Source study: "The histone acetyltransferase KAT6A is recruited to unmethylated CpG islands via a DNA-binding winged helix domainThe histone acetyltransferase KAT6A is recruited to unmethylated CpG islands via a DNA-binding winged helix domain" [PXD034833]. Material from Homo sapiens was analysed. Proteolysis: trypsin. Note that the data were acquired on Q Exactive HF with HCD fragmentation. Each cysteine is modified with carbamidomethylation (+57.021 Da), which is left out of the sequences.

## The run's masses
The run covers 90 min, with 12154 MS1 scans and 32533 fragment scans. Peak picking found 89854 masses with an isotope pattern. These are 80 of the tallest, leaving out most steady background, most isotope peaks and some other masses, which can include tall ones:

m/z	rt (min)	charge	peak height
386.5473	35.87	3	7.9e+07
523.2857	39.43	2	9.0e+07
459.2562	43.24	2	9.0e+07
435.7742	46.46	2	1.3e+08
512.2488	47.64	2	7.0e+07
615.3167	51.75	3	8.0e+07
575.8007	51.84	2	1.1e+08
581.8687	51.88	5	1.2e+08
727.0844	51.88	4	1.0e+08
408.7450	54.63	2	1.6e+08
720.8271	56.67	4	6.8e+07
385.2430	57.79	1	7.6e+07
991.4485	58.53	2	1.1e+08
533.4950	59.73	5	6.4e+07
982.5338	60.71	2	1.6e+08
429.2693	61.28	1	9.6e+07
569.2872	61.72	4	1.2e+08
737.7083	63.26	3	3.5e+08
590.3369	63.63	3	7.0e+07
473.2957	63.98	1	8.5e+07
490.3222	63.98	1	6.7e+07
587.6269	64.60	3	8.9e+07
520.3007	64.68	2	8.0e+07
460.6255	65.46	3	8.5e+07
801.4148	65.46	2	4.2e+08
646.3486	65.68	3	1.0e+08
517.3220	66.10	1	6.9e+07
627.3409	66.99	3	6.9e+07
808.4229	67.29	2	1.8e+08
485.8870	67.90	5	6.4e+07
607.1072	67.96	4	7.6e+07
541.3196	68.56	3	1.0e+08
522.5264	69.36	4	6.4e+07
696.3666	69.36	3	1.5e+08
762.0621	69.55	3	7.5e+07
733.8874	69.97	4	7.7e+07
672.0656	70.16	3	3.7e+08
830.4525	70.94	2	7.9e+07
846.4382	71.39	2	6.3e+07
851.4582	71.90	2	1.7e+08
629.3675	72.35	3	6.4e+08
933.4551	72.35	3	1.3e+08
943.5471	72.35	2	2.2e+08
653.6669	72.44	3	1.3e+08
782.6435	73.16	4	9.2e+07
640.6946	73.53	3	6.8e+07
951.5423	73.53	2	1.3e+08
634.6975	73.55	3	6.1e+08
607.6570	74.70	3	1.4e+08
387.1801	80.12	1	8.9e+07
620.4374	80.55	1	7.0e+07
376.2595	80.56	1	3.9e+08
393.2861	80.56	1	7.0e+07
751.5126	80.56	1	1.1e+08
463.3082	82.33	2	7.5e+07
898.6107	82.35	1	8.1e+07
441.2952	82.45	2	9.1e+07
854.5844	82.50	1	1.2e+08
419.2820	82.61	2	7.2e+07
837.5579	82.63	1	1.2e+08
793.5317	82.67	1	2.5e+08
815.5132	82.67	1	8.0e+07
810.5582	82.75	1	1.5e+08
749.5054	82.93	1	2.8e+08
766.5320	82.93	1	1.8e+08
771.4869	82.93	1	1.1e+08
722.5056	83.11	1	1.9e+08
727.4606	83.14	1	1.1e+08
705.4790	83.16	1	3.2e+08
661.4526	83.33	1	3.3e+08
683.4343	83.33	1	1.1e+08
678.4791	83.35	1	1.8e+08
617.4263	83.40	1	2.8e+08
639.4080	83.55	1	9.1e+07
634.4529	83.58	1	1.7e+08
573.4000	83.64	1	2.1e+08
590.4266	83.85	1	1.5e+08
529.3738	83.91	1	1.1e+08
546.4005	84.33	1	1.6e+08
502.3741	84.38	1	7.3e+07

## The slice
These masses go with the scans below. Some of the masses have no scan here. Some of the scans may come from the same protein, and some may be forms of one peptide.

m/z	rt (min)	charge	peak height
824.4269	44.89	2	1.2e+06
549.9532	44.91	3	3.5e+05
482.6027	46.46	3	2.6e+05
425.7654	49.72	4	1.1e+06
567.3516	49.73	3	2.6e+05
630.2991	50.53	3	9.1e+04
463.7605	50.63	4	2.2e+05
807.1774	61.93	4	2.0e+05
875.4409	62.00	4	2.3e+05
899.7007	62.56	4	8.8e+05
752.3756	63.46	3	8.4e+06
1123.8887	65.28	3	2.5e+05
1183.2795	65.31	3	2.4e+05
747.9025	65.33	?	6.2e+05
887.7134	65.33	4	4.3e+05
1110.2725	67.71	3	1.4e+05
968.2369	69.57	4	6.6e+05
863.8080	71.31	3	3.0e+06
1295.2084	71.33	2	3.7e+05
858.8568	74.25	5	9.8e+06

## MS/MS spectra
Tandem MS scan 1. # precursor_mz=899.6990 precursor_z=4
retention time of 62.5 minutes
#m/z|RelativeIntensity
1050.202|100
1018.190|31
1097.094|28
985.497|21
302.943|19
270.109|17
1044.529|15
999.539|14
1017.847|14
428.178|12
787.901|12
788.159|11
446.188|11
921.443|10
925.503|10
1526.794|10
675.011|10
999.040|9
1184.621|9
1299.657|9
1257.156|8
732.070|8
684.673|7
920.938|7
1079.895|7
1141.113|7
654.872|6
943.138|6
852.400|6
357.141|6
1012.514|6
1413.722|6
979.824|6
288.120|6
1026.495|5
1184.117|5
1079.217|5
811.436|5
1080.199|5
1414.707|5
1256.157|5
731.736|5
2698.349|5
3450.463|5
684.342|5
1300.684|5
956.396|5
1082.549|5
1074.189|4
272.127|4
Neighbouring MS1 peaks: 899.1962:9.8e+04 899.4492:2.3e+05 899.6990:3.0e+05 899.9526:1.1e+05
Ions assigned: 811.436 -> y8; 985.497 -> y10 +SS; 654.872 -> y13 2+ +PLL; 925.503 -> y17 2+; 999.040 -> y18 2+ +F; 1097.094 -> y20 2+ +PV; 731.736 -> y20 3+; 1184.117 -> y22 2+ +SS; 1256.157 -> y24 2+ +GS; 1299.657 -> y25 2+ +S; 1413.722 -> y27 2+ +NN; 1017.847 -> y29 3+ +PQ; 1050.202 -> y30 3+ +P; 1079.217 -> y31 3+ +S; 288.120 -> b3 +GTE; 446.188 -> b5 +AS; 270.109 -> b3-H2O; 428.178 -> b5-H2O; 272.127 -> SSP internal; 732.070 -> y20 3+ 13C; 999.539 -> y18 2+ 13C; 1018.190 -> y29 3+ 13C; 1184.621 -> y22 2+ 13C
Top hit: GTEASPPQNNSGSSSPVFTFRHPLLSSGGPQSPLR with an M+2 precursor [favoured]
Source protein: Calmodulin-regulated spectrin-associated protein 3 (CAMSAP3, Q9P1Y5), if the peptide is right

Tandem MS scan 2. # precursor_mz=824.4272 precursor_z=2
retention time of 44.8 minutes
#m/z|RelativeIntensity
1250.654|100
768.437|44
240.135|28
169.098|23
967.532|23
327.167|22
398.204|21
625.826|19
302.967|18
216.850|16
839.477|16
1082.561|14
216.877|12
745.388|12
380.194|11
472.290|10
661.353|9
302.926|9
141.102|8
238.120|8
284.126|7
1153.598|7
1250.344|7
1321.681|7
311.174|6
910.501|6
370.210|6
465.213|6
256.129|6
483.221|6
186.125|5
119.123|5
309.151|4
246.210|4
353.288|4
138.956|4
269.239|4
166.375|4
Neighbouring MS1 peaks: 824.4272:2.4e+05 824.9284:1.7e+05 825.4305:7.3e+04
Ions assigned: 472.290 -> y4; 768.437 -> y7 +PAQ; 839.477 -> y8 +A; 910.501 -> y9 +A; 967.532 -> y10 +G; 1082.561 -> y11 +D; 1153.598 -> y12 +A; 1250.654 -> y13 +P; 625.826 -> y13 2+; 1321.681 -> y14 +A; 661.353 -> y14 2+; 745.388 -> y16 2+ +PA; 256.129 -> b3 +ASP; 327.167 -> b4 +A; 398.204 -> b5 +A; 238.120 -> b3-H2O; 309.151 -> b4-H2O; 380.194 -> b5-H2O; 370.210 -> a5; 141.102 -> PA-CO internal; 169.098 -> PA internal; 240.135 -> PAA internal; 284.126 -> PAD internal; 311.174 -> AAPA internal; 483.221 -> PADGAA internal
Top hit: ASPAAPADGAAPAQPSIR [secure]
Source protein: Calmodulin-regulated spectrin-associated protein 3 (CAMSAP3, Q9P1Y5)

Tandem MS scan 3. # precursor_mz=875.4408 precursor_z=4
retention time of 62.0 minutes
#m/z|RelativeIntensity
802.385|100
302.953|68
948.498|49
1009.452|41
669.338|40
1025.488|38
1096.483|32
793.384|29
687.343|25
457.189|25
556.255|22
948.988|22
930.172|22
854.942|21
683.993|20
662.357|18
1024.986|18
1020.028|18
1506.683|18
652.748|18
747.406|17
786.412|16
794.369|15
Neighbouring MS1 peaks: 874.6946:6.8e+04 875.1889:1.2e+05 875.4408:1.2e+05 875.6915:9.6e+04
Ions assigned: 662.357 -> y6; 793.384 -> y7 +M; 1009.452 -> y9 +SE; 1096.483 -> y10 +S; 1506.683 -> y14; 802.385 -> y15 2+ +P; 854.942 -> b18-H2O 2+
Top hit: KQLVKAEAEAGAGSPTSTPAPPEALSSEMSELSAR with an M+1 precursor [uncertain]
Source protein: Calmodulin-regulated spectrin-associated protein 3 (CAMSAP3, Q9P1Y5), if the peptide is right

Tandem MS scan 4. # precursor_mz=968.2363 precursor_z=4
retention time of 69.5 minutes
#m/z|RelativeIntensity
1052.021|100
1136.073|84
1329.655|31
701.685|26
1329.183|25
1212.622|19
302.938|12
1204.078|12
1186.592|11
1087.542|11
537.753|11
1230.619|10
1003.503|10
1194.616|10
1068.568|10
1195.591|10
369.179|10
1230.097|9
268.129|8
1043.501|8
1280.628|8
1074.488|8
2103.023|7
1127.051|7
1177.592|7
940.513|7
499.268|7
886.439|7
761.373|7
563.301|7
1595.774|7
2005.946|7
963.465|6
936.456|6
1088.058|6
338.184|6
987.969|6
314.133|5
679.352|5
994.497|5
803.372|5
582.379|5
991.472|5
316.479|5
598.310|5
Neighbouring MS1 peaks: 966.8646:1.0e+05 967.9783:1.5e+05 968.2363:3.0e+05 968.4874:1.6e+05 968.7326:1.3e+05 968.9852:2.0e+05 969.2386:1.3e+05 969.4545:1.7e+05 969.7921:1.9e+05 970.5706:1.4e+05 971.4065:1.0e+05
Ions assigned: 1595.774 -> y14; 2005.946 -> y18; 1003.503 -> y18 2+; 2103.023 -> y19 +P; 1052.021 -> y19 2+; 701.685 -> y19 3+; 1087.542 -> y20 2+ +A; 1136.073 -> y21 2+ +P; 1186.592 -> y22 2+ +T; 1230.097 -> y23 2+ +S; 1280.628 -> y24 2+ +T; 886.439 -> y25 3+ +P; 940.513 -> b9; 499.268 -> b10 2+ +G; 1068.568 -> b11 +A; 563.301 -> b12 2+ +G; 1212.622 -> b13 +S; 994.497 -> y18-H2O 2+; 1043.501 -> y19-NH3 2+; 1127.051 -> y21-H2O 2+; 1177.592 -> y22-H2O 2+; 1194.616 -> b13-H2O; 1195.591 -> b13-NH3; 598.310 -> b13-NH3 2+; 963.465 -> precursor-H2O 4+
Top hit: QLVKAEAEAGAGSPTSTPAPPEALSSEMSELSARLEEK with an M+1 precursor [probable]
Source protein: Calmodulin-regulated spectrin-associated protein 3 (CAMSAP3, Q9P1Y5)

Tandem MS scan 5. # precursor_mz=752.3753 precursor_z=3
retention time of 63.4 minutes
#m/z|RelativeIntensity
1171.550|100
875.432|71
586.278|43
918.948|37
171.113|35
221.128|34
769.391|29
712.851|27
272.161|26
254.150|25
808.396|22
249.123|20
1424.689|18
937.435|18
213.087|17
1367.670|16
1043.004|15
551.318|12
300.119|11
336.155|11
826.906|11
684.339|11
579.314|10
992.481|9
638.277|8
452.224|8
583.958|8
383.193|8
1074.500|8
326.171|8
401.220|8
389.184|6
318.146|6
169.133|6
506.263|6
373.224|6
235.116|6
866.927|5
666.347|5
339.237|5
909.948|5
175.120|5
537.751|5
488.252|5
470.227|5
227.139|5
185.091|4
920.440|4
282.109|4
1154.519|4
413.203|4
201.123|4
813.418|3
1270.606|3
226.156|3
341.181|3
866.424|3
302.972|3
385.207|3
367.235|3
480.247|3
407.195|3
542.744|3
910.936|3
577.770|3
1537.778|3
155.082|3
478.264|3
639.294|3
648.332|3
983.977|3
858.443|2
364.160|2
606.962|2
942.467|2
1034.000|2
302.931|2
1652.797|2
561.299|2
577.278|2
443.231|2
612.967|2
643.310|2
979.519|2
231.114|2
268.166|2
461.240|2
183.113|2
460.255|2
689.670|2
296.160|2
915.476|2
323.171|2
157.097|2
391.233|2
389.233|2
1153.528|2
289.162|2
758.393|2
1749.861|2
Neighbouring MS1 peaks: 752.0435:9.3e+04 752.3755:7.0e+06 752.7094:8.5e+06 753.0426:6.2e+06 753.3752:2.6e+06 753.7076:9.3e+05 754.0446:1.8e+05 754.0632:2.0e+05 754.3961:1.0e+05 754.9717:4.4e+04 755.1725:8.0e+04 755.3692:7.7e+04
Ions assigned: 175.120 -> y1 +R; 289.162 -> y2 +N; 452.224 -> y3 +Y; 808.396 -> y7; 937.435 -> y8 +E; 1074.500 -> y9 +H; 537.751 -> y9 2+; 1171.550 -> y10 +P; 586.278 -> y10 2+; 1367.670 -> y12 +PV; 684.339 -> y12 2+; 1424.689 -> y13 +G; 712.851 -> y13 2+; 1537.778 -> y14 +L; 769.391 -> y14 2+; 1652.797 -> y15 +D; 826.906 -> y15 2+; 1749.861 -> y16 +P; 875.432 -> y16 2+; 918.948 -> y17 2+ +S; 992.481 -> y18 2+ +F; 1043.004 -> y19 2+ +T; 171.113 -> b2 +AV; 272.161 -> b3 +T; 506.263 -> b5 +FS; 983.977 -> b19 2+; 1154.519 -> y10-NH3; 577.278 -> y10-H2O 2+; 577.770 -> y10-NH3 2+; 866.424 -> y16-H2O 2+; 909.948 -> y17-H2O 2+; 1034.000 -> y19-H2O 2+; 254.150 -> b3-H2O; 401.220 -> b4-H2O; 488.252 -> b5-H2O; 813.418 -> b8-H2O; 478.264 -> a5; 155.082 -> GP internal; 157.097 -> SP-CO internal; 183.113 -> VT-H2O internal; 185.091 -> SP internal; 201.123 -> VT internal; 213.087 -> PD internal; 221.128 -> TF-CO internal; 231.114 -> TF-H2O internal; 249.123 -> TF internal; 268.166 -> LGP internal; 282.109 -> SPD-H2O internal; 300.119 -> SPD internal; 318.146 -> TFS-H2O internal; 326.171 -> PDL internal; 336.155 -> TFS internal; 364.160 -> PHE internal; 367.235 -> LGPV internal; 383.193 -> PDLG internal; 413.203 -> SPDL internal; 480.247 -> PDLGP internal; 579.314 -> PDLGPV internal; 866.927 -> y16-H2O 2+ 13C
Top hit: AVTFSPDLGPVPHEGLGEYNR [secure]
Source protein: Calmodulin-regulated spectrin-associated protein 3 (CAMSAP3, Q9P1Y5)

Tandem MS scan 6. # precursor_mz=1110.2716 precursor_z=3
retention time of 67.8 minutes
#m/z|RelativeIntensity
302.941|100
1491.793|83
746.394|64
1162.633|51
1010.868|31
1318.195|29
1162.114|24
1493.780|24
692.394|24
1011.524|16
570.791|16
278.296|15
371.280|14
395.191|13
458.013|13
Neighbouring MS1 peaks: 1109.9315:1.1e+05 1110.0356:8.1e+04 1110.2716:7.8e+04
Ions assigned: 1491.793 -> y16; 746.394 -> y16 2+; 1162.114 -> y24 2+; 1318.195 -> y28 2+; 692.394 -> b7; 395.191 -> APPE internal
Top hit: LLAPPEAPGSAPPPAAWVIPGPTTGPKAASPSPAR with an M+2 precursor [uncertain]
Source protein: Calmodulin-regulated spectrin-associated protein 3 (CAMSAP3, Q9P1Y5), if the peptide is right

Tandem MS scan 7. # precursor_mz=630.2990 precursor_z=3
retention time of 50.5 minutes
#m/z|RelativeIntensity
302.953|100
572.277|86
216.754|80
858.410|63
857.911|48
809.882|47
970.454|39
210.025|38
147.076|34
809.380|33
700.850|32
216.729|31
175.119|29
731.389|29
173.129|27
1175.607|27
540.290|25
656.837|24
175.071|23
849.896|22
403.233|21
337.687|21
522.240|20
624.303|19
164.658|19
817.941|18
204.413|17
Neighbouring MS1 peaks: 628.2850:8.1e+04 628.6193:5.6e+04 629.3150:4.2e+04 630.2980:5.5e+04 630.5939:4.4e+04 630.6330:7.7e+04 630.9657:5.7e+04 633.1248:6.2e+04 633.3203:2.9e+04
Ions assigned: 175.119 -> y1 +R; 337.687 -> y5 2+; 731.389 -> y6 +G; 1175.607 -> y10; 656.837 -> y11 2+ +H; 809.380 -> y14 2+ +SMS; 857.911 -> y15 2+ +P; 572.277 -> y15 3+; 175.071 -> b2 +SS; 147.076 -> a2; 624.303 -> precursor-H2O 3+; 809.882 -> y14 2+ 13C; 858.410 -> y15 2+ 13C
Top hit: SSPSMSHMEALGKAWNR [probable]
Source protein: Calmodulin-regulated spectrin-associated protein 3 (CAMSAP3, Q9P1Y5)

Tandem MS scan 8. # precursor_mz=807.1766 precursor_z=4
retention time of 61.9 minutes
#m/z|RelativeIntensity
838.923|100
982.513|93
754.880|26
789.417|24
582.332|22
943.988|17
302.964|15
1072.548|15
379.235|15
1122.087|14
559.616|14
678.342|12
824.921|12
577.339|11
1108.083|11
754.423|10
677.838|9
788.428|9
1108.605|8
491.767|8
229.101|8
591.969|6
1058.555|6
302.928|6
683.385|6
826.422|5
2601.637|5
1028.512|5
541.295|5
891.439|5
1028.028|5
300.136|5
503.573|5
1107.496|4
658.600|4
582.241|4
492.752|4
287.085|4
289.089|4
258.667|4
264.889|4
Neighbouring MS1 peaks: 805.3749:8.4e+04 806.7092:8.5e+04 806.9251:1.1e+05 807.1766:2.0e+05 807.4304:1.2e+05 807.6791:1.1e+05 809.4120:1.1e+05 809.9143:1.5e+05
Ions assigned: 582.332 -> y6; 683.385 -> y7 +T; 754.423 -> y8 +A; 982.513 -> y10 +PM; 491.767 -> y10 2+; 541.295 -> y11 2+ +V; 677.838 -> b12 2+; 754.880 -> b14 2+ +PG; 838.923 -> b16 2+ +PA; 559.616 -> b16 3+; 591.969 -> b17 3+ +P; 943.988 -> b18 2+ +L; 1072.548 -> b21 2+ +VSA; 1122.087 -> b22 2+ +V; 1028.028 -> b20-H2O 2+; 1028.512 -> b20-NH3 2+; 229.101 -> PM internal; 300.136 -> PMA internal; 379.235 -> PAPL internal; 678.342 -> b12 2+ 13C
Top hit: REEAARLAQEEAPGPAPLVSAVPMATPAPAAR with an M+1 precursor [probable]
Source protein: Calmodulin-regulated spectrin-associated protein 3 (CAMSAP3, Q9P1Y5)

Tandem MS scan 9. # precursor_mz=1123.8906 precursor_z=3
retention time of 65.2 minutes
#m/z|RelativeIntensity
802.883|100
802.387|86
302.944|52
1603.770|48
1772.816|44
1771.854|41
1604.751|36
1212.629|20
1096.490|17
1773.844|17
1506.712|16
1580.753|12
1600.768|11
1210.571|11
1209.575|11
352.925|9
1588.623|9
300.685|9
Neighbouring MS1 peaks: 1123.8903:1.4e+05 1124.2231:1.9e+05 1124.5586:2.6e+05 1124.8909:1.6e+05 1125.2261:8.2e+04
Ions assigned: 1096.490 -> y10; 1209.575 -> y11 +L; 1506.712 -> y14 +PEA; 1603.770 -> y15 +P; 802.387 -> y15 2+; 1771.854 -> y17 +PA; 1212.629 -> b13; 802.883 -> y15 2+ 13C; 1210.571 -> y11 13C
Top hit: QLVKAEAEAGAGSPTSTPAPPEALSSEMSELSAR [uncertain]
Source protein: Calmodulin-regulated spectrin-associated protein 3 (CAMSAP3, Q9P1Y5), if the peptide is right

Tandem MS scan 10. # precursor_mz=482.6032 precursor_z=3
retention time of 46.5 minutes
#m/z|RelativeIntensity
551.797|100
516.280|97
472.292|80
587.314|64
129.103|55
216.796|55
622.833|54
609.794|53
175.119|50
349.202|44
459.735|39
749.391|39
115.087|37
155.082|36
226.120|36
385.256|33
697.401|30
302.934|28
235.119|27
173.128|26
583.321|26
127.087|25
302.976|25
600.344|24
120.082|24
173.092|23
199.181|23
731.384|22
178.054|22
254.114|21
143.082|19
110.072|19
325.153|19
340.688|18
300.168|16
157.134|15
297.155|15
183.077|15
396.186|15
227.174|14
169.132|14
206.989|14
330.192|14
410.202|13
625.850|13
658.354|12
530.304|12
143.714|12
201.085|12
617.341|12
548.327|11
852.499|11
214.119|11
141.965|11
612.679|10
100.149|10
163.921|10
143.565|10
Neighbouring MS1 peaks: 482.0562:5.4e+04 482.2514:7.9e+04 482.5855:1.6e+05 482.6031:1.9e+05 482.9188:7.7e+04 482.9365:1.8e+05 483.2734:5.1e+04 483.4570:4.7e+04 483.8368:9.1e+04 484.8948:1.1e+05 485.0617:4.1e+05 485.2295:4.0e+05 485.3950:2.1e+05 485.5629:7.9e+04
Ions assigned: 175.119 -> y1 +R; 385.256 -> y3 +PL; 472.292 -> y4 +S; 600.344 -> y5 +Q; 697.401 -> y6 +P; 349.202 -> y6 2+; 235.119 -> b2 +HP; 548.327 -> b5 +LLS; 749.391 -> b8 +SGG; 583.321 -> y5-NH3; 340.688 -> y6-NH3 2+; 330.192 -> b3-H2O; 530.304 -> b5-H2O; 617.341 -> b6-H2O; 731.384 -> b8-H2O; 410.202 -> PQSP internal; 110.072 -> immonium H
Top hit: HPLLSSGGPQSPLR [probable]
Source protein: Calmodulin-regulated spectrin-associated protein 3 (CAMSAP3, Q9P1Y5)

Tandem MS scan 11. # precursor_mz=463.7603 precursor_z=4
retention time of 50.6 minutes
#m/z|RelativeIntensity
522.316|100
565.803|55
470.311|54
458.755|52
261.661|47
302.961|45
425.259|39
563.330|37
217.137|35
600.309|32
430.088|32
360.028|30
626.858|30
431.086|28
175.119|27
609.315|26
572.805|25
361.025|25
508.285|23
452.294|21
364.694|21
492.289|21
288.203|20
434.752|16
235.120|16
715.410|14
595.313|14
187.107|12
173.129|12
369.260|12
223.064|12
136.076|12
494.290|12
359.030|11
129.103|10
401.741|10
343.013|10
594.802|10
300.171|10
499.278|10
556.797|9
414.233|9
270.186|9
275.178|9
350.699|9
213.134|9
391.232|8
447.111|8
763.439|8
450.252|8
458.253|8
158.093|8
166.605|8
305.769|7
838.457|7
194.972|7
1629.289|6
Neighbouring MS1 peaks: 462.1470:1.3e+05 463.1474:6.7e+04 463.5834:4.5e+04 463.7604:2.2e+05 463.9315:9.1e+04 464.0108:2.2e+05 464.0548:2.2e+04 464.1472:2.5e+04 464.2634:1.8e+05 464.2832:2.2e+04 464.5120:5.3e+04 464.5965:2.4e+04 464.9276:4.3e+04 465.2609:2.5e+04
Ions assigned: 175.119 -> y1 +R; 288.203 -> y2 +L; 425.259 -> y3 +H; 213.134 -> y3 2+; 522.316 -> y4 +P; 261.661 -> y4 2+; 594.802 -> y10 2+; 369.260 -> b3 +RVL; 470.311 -> b4 +T; 458.755 -> b8 2+; 508.285 -> b9 2+ +V; 565.803 -> b10 2+ +D; 609.315 -> b11 2+ +S; 158.093 -> y1-NH3; 452.294 -> b4-H2O; 275.178 -> b5-H2O 2+; 499.278 -> b9-H2O 2+; 556.797 -> b10-H2O 2+; 600.309 -> b11-H2O 2+; 235.120 -> PH internal
Top hit: RVLTPPHDVDSLPHLR [secure]
Source protein: Calmodulin-regulated spectrin-associated protein 3 (CAMSAP3, Q9P1Y5)

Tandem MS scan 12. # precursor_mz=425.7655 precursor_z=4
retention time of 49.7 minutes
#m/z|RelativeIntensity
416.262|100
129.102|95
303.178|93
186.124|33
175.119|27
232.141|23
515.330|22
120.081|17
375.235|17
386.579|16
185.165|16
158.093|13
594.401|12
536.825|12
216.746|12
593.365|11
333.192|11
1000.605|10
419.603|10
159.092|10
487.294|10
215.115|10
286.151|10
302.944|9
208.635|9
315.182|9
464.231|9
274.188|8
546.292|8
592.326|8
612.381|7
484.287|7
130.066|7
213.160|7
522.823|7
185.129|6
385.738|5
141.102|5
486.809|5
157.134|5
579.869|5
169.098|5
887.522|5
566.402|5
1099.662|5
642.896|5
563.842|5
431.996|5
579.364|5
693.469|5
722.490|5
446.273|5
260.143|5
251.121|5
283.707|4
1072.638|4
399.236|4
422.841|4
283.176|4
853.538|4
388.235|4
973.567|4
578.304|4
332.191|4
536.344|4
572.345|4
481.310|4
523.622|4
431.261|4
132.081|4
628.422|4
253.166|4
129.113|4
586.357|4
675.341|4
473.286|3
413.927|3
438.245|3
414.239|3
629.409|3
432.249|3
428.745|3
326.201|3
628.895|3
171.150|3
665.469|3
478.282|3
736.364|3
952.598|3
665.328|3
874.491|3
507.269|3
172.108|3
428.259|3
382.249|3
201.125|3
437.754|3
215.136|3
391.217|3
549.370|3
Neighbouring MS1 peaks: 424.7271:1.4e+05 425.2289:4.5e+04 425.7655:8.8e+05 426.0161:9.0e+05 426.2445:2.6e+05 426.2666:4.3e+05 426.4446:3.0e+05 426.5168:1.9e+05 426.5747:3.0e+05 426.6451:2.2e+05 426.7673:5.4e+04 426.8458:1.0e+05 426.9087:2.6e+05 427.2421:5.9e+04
Ions assigned: 175.119 -> y1 +R; 232.141 -> y2 +G; 303.178 -> y3 +A; 416.262 -> y4 +L; 208.635 -> y4 2+; 515.330 -> y5 +V; 628.422 -> y6 +L; 186.124 -> b2 +GK; 333.192 -> b3 +F; 464.231 -> b4 +M; 592.326 -> b5 +K; 874.491 -> b8 +PGK; 437.754 -> b8 2+; 973.567 -> b9 +V; 487.294 -> b9 2+; 1072.638 -> b10 +V; 536.825 -> b10 2+; 593.365 -> b11 2+ +L; 642.896 -> b12 2+ +V; 158.093 -> y1-NH3; 215.115 -> y2-NH3; 286.151 -> y3-NH3; 399.236 -> y4-NH3; 169.098 -> b2-NH3; 315.182 -> b3-H2O; 428.745 -> b8-H2O 2+; 478.282 -> b9-H2O 2+; 157.134 -> LA-CO internal; 185.129 -> LA internal; 185.165 -> VL-CO internal; 213.160 -> VL internal; 260.143 -> MK internal; 283.176 -> KPG internal; 481.310 -> PGKVV internal; 594.401 -> PGKVVL internal; 120.081 -> immonium F; 129.113 -> immonium R
Top hit: GKFMKPGKVVLVLAGR [secure]
Source protein: Large ribosomal subunit protein eL27 (RPL27, P61353)

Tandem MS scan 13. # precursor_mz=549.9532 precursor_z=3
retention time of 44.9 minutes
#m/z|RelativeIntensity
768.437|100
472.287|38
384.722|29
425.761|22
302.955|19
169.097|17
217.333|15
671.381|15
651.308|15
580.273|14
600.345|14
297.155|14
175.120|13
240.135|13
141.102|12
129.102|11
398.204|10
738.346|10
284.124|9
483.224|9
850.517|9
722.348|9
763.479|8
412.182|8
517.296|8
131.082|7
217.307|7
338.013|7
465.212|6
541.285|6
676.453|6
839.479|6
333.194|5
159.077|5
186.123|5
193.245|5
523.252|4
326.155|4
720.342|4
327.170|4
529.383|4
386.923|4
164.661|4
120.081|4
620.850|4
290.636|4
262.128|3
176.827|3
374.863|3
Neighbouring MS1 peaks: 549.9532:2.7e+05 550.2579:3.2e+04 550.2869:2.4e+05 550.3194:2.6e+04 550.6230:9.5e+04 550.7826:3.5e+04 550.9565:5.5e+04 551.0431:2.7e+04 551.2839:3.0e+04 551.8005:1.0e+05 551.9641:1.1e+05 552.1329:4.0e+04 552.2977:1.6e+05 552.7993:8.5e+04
The same neutral mass as scan 2, in a different charge state and at about the same time. The peaks in common include that scan's b4, b5, y4, y7 and y8.
Ions assigned: 175.120 -> y1 +R; 472.287 -> y4 +PSI; 600.345 -> y5 +Q; 671.381 -> y6 +A; 768.437 -> y7 +P; 384.722 -> y7 2+; 839.479 -> y8 +A; 159.077 -> b2 +AS; 327.170 -> b4 +PA; 398.204 -> b5 +A; 738.346 -> b9; 720.342 -> b9-H2O; 131.082 -> a2; 141.102 -> PA-CO internal; 169.097 -> PA internal; 240.135 -> PAA internal; 284.124 -> PAD internal; 297.155 -> PAQ internal; 412.182 -> PADGA internal; 483.224 -> PADGAA internal; 523.252 -> PAAPAD internal
Top hit: ASPAAPADGAAPAQPSIR [secure]
Source protein: Calmodulin-regulated spectrin-associated protein 3 (CAMSAP3, Q9P1Y5)

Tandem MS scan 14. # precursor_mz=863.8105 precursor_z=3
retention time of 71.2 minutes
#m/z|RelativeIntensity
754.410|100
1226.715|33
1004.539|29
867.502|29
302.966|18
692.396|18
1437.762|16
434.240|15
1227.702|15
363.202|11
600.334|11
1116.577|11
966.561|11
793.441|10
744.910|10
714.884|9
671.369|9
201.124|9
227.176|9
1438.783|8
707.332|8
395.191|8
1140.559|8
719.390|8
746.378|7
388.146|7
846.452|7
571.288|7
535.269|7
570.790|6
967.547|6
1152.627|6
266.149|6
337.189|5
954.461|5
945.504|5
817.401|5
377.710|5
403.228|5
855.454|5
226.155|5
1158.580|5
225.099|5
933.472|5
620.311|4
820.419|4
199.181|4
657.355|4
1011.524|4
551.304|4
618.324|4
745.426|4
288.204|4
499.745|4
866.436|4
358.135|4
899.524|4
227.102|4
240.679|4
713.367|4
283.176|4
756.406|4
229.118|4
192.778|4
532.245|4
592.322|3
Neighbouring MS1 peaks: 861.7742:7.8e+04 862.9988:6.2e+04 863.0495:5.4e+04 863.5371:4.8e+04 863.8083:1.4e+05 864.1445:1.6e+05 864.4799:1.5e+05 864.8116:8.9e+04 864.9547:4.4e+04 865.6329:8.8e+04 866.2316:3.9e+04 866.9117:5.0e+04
Ions assigned: 600.334 -> y6; 657.355 -> y7 +G; 754.410 -> y8 +P; 377.710 -> y8 2+; 867.502 -> y9 +I; 966.561 -> y10 +V; 1152.627 -> y11 +W; 744.910 -> y15 2+; 793.441 -> y16 2+ +P; 227.176 -> b2 +LL; 692.396 -> b7; 1004.539 -> b11; 1437.762 -> b16; 226.155 -> y2-H2O; 283.176 -> y3-H2O; 199.181 -> a2; 227.102 -> PE internal; 266.149 -> APP internal; 337.189 -> PPAA internal; 363.202 -> APPP internal; 395.191 -> APPE internal; 434.240 -> PPPAA internal
Top hit: LLAPPEAPGSAPPPAAWVIPGPTTGPK [probable]
Source protein: Calmodulin-regulated spectrin-associated protein 3 (CAMSAP3, Q9P1Y5)

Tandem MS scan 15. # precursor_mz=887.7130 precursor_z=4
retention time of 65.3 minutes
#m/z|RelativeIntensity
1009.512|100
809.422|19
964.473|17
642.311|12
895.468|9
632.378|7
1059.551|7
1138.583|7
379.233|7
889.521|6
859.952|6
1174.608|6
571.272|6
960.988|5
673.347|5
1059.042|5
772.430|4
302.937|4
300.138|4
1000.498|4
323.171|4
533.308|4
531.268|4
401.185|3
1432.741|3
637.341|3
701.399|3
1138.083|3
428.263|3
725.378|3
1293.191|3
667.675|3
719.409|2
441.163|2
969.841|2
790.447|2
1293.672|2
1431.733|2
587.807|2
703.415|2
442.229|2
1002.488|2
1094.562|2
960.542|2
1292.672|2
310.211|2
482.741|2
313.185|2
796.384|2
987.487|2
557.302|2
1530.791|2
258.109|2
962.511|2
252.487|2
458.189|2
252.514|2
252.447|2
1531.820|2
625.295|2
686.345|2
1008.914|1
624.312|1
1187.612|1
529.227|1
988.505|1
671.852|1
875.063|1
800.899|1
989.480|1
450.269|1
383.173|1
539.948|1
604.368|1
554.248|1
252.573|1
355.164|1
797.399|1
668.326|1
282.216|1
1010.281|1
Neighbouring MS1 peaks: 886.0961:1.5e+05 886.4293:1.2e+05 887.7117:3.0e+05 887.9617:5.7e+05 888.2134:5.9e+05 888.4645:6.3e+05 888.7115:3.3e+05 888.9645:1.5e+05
Ions assigned: 428.263 -> y4; 557.302 -> y5 +E; 686.345 -> y6 +E; 725.378 -> y14 2+; 809.422 -> y16 2+ +PA; 539.948 -> y16 3+; 859.952 -> y17 2+ +T; 895.468 -> y18 2+ +A; 960.988 -> y19 2+ +M; 1009.512 -> y20 2+ +P; 673.347 -> y20 3+; 1059.042 -> y21 2+ +V; 1094.562 -> y22 2+ +A; 1138.083 -> y23 2+ +S; 1187.612 -> y24 2+ +V; 1292.672 -> y26 2+ +PL; 313.185 -> b3 +LAQ; 442.229 -> b4 +E; 571.272 -> b5 +E; 642.311 -> b6 +A; 796.384 -> b8 +PG; 964.473 -> b10 +PA; 1174.608 -> b12 +PL; 1431.733 -> b15 +VSA; 1530.791 -> b16 +V; 668.326 -> y6-H2O; 1432.741 -> y14-NH3; 800.899 -> y16-NH3 2+; 1000.498 -> y20-H2O 2+; 554.248 -> b5-NH3; 258.109 -> QE internal; 300.138 -> PMA internal; 310.211 -> PLV internal; 323.171 -> APGP internal; 355.164 -> EAPG internal; 379.233 -> PAPL internal; 401.185 -> PMAT internal; 458.189 -> AQEE internal; 533.308 -> PGPAPL internal; 1059.551 -> y21 2+ 13C; 1138.583 -> y23 2+ 13C
Top hit: LAQEEAPGPAPLVSAVPMATPAPAARAPAEEEVGPR [secure]
Source protein: Calmodulin-regulated spectrin-associated protein 3 (CAMSAP3, Q9P1Y5)

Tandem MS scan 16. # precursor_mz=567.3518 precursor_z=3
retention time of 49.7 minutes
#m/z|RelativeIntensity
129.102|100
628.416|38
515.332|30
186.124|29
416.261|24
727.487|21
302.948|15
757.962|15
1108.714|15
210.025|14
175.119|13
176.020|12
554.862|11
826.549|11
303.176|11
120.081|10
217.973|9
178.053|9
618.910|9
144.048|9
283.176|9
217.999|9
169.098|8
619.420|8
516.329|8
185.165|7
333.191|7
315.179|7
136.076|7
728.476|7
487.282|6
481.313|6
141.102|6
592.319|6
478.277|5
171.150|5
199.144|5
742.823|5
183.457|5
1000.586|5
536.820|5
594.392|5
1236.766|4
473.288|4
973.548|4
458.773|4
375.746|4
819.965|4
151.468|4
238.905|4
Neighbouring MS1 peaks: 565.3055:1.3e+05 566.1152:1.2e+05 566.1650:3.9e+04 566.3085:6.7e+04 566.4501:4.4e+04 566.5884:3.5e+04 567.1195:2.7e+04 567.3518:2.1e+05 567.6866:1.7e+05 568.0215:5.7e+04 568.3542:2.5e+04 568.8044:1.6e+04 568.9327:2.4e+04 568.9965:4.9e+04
The same neutral mass as scan 12, at another charge and at about the same time. The peaks in common include scan 12's b9, b9 2+, b10 2+, y1, y3, y4, y5 and y6.
Ions assigned: 175.119 -> y1 +R; 303.176 -> y3 +AG; 416.261 -> y4 +L; 515.332 -> y5 +V; 628.416 -> y6 +L; 727.487 -> y7 +V; 826.549 -> y8 +V; 1108.714 -> y11 +PGK; 554.862 -> y11 2+; 618.910 -> y12 2+ +K; 757.962 -> y14 2+ +FM; 186.124 -> b2 +GK; 333.191 -> b3 +F; 592.319 -> b5 +MK; 973.548 -> b9; 487.282 -> b9 2+; 536.820 -> b10 2+ +V; 169.098 -> b2-NH3; 315.179 -> b3-H2O; 478.277 -> b9-H2O 2+; 171.150 -> VV-CO internal; 199.144 -> VV internal; 283.176 -> KPG internal; 481.313 -> PGKVV internal; 594.392 -> PGKVVL internal; 120.081 -> immonium F
Top hit: GKFMKPGKVVLVLAGR [secure]
Source protein: Large ribosomal subunit protein eL27 (RPL27, P61353)

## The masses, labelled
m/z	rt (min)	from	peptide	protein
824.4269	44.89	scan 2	ASPAAPADGAAPAQPSIR	CAMSAP3
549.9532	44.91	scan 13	ASPAAPADGAAPAQPSIR	CAMSAP3
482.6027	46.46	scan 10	HPLLSSGGPQSPLR	CAMSAP3
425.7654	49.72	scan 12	GKFMKPGKVVLVLAGR	RPL27
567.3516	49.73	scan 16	GKFMKPGKVVLVLAGR	RPL27
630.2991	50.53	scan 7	SSPSMSHMEALGKAWNR	CAMSAP3
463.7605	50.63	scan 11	RVLTPPHDVDSLPHLR	CAMSAP3
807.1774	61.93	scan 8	REEAARLAQEEAPGPAPLVSAVPMATPAPAAR with an M+1 precursor	CAMSAP3
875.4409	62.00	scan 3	KQLVKAEAEAGAGSPTSTPAPPEALSSEMSELSAR with an M+1 precursor (uncertain)	CAMSAP3, if the peptide is right
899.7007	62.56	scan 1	GTEASPPQNNSGSSSPVFTFRHPLLSSGGPQSPLR with an M+2 precursor (uncertain)	CAMSAP3, if the peptide is right
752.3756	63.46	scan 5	AVTFSPDLGPVPHEGLGEYNR	CAMSAP3
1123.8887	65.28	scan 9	QLVKAEAEAGAGSPTSTPAPPEALSSEMSELSAR (uncertain)	CAMSAP3, if the peptide is right
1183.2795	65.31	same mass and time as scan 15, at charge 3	LAQEEAPGPAPLVSAVPMATPAPAARAPAEEEVGPR	CAMSAP3
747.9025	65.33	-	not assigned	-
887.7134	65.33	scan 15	LAQEEAPGPAPLVSAVPMATPAPAARAPAEEEVGPR	CAMSAP3
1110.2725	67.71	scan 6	LLAPPEAPGSAPPPAAWVIPGPTTGPKAASPSPAR with an M+2 precursor (uncertain)	CAMSAP3, if the peptide is right
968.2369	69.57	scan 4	QLVKAEAEAGAGSPTSTPAPPEALSSEMSELSARLEEK with an M+1 precursor	CAMSAP3
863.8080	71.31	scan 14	LLAPPEAPGSAPPPAAWVIPGPTTGPK	CAMSAP3
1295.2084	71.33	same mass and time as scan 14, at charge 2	LLAPPEAPGSAPPPAAWVIPGPTTGPK	CAMSAP3
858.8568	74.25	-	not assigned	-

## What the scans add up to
- Scans 2, 4, 5, 7, 8, 10, 11, 13, 14 and 15: 9 peptides of Calmodulin-regulated spectrin-associated protein 3 (CAMSAP3, Q9P1Y5). These scans cover residues 192-209, 358-371, 379-395, 573-610, 681-701, 727-753, 796-811 and 932-973 of its 1249 residues. Scans 1, 3, 6 and 9 may belong here too.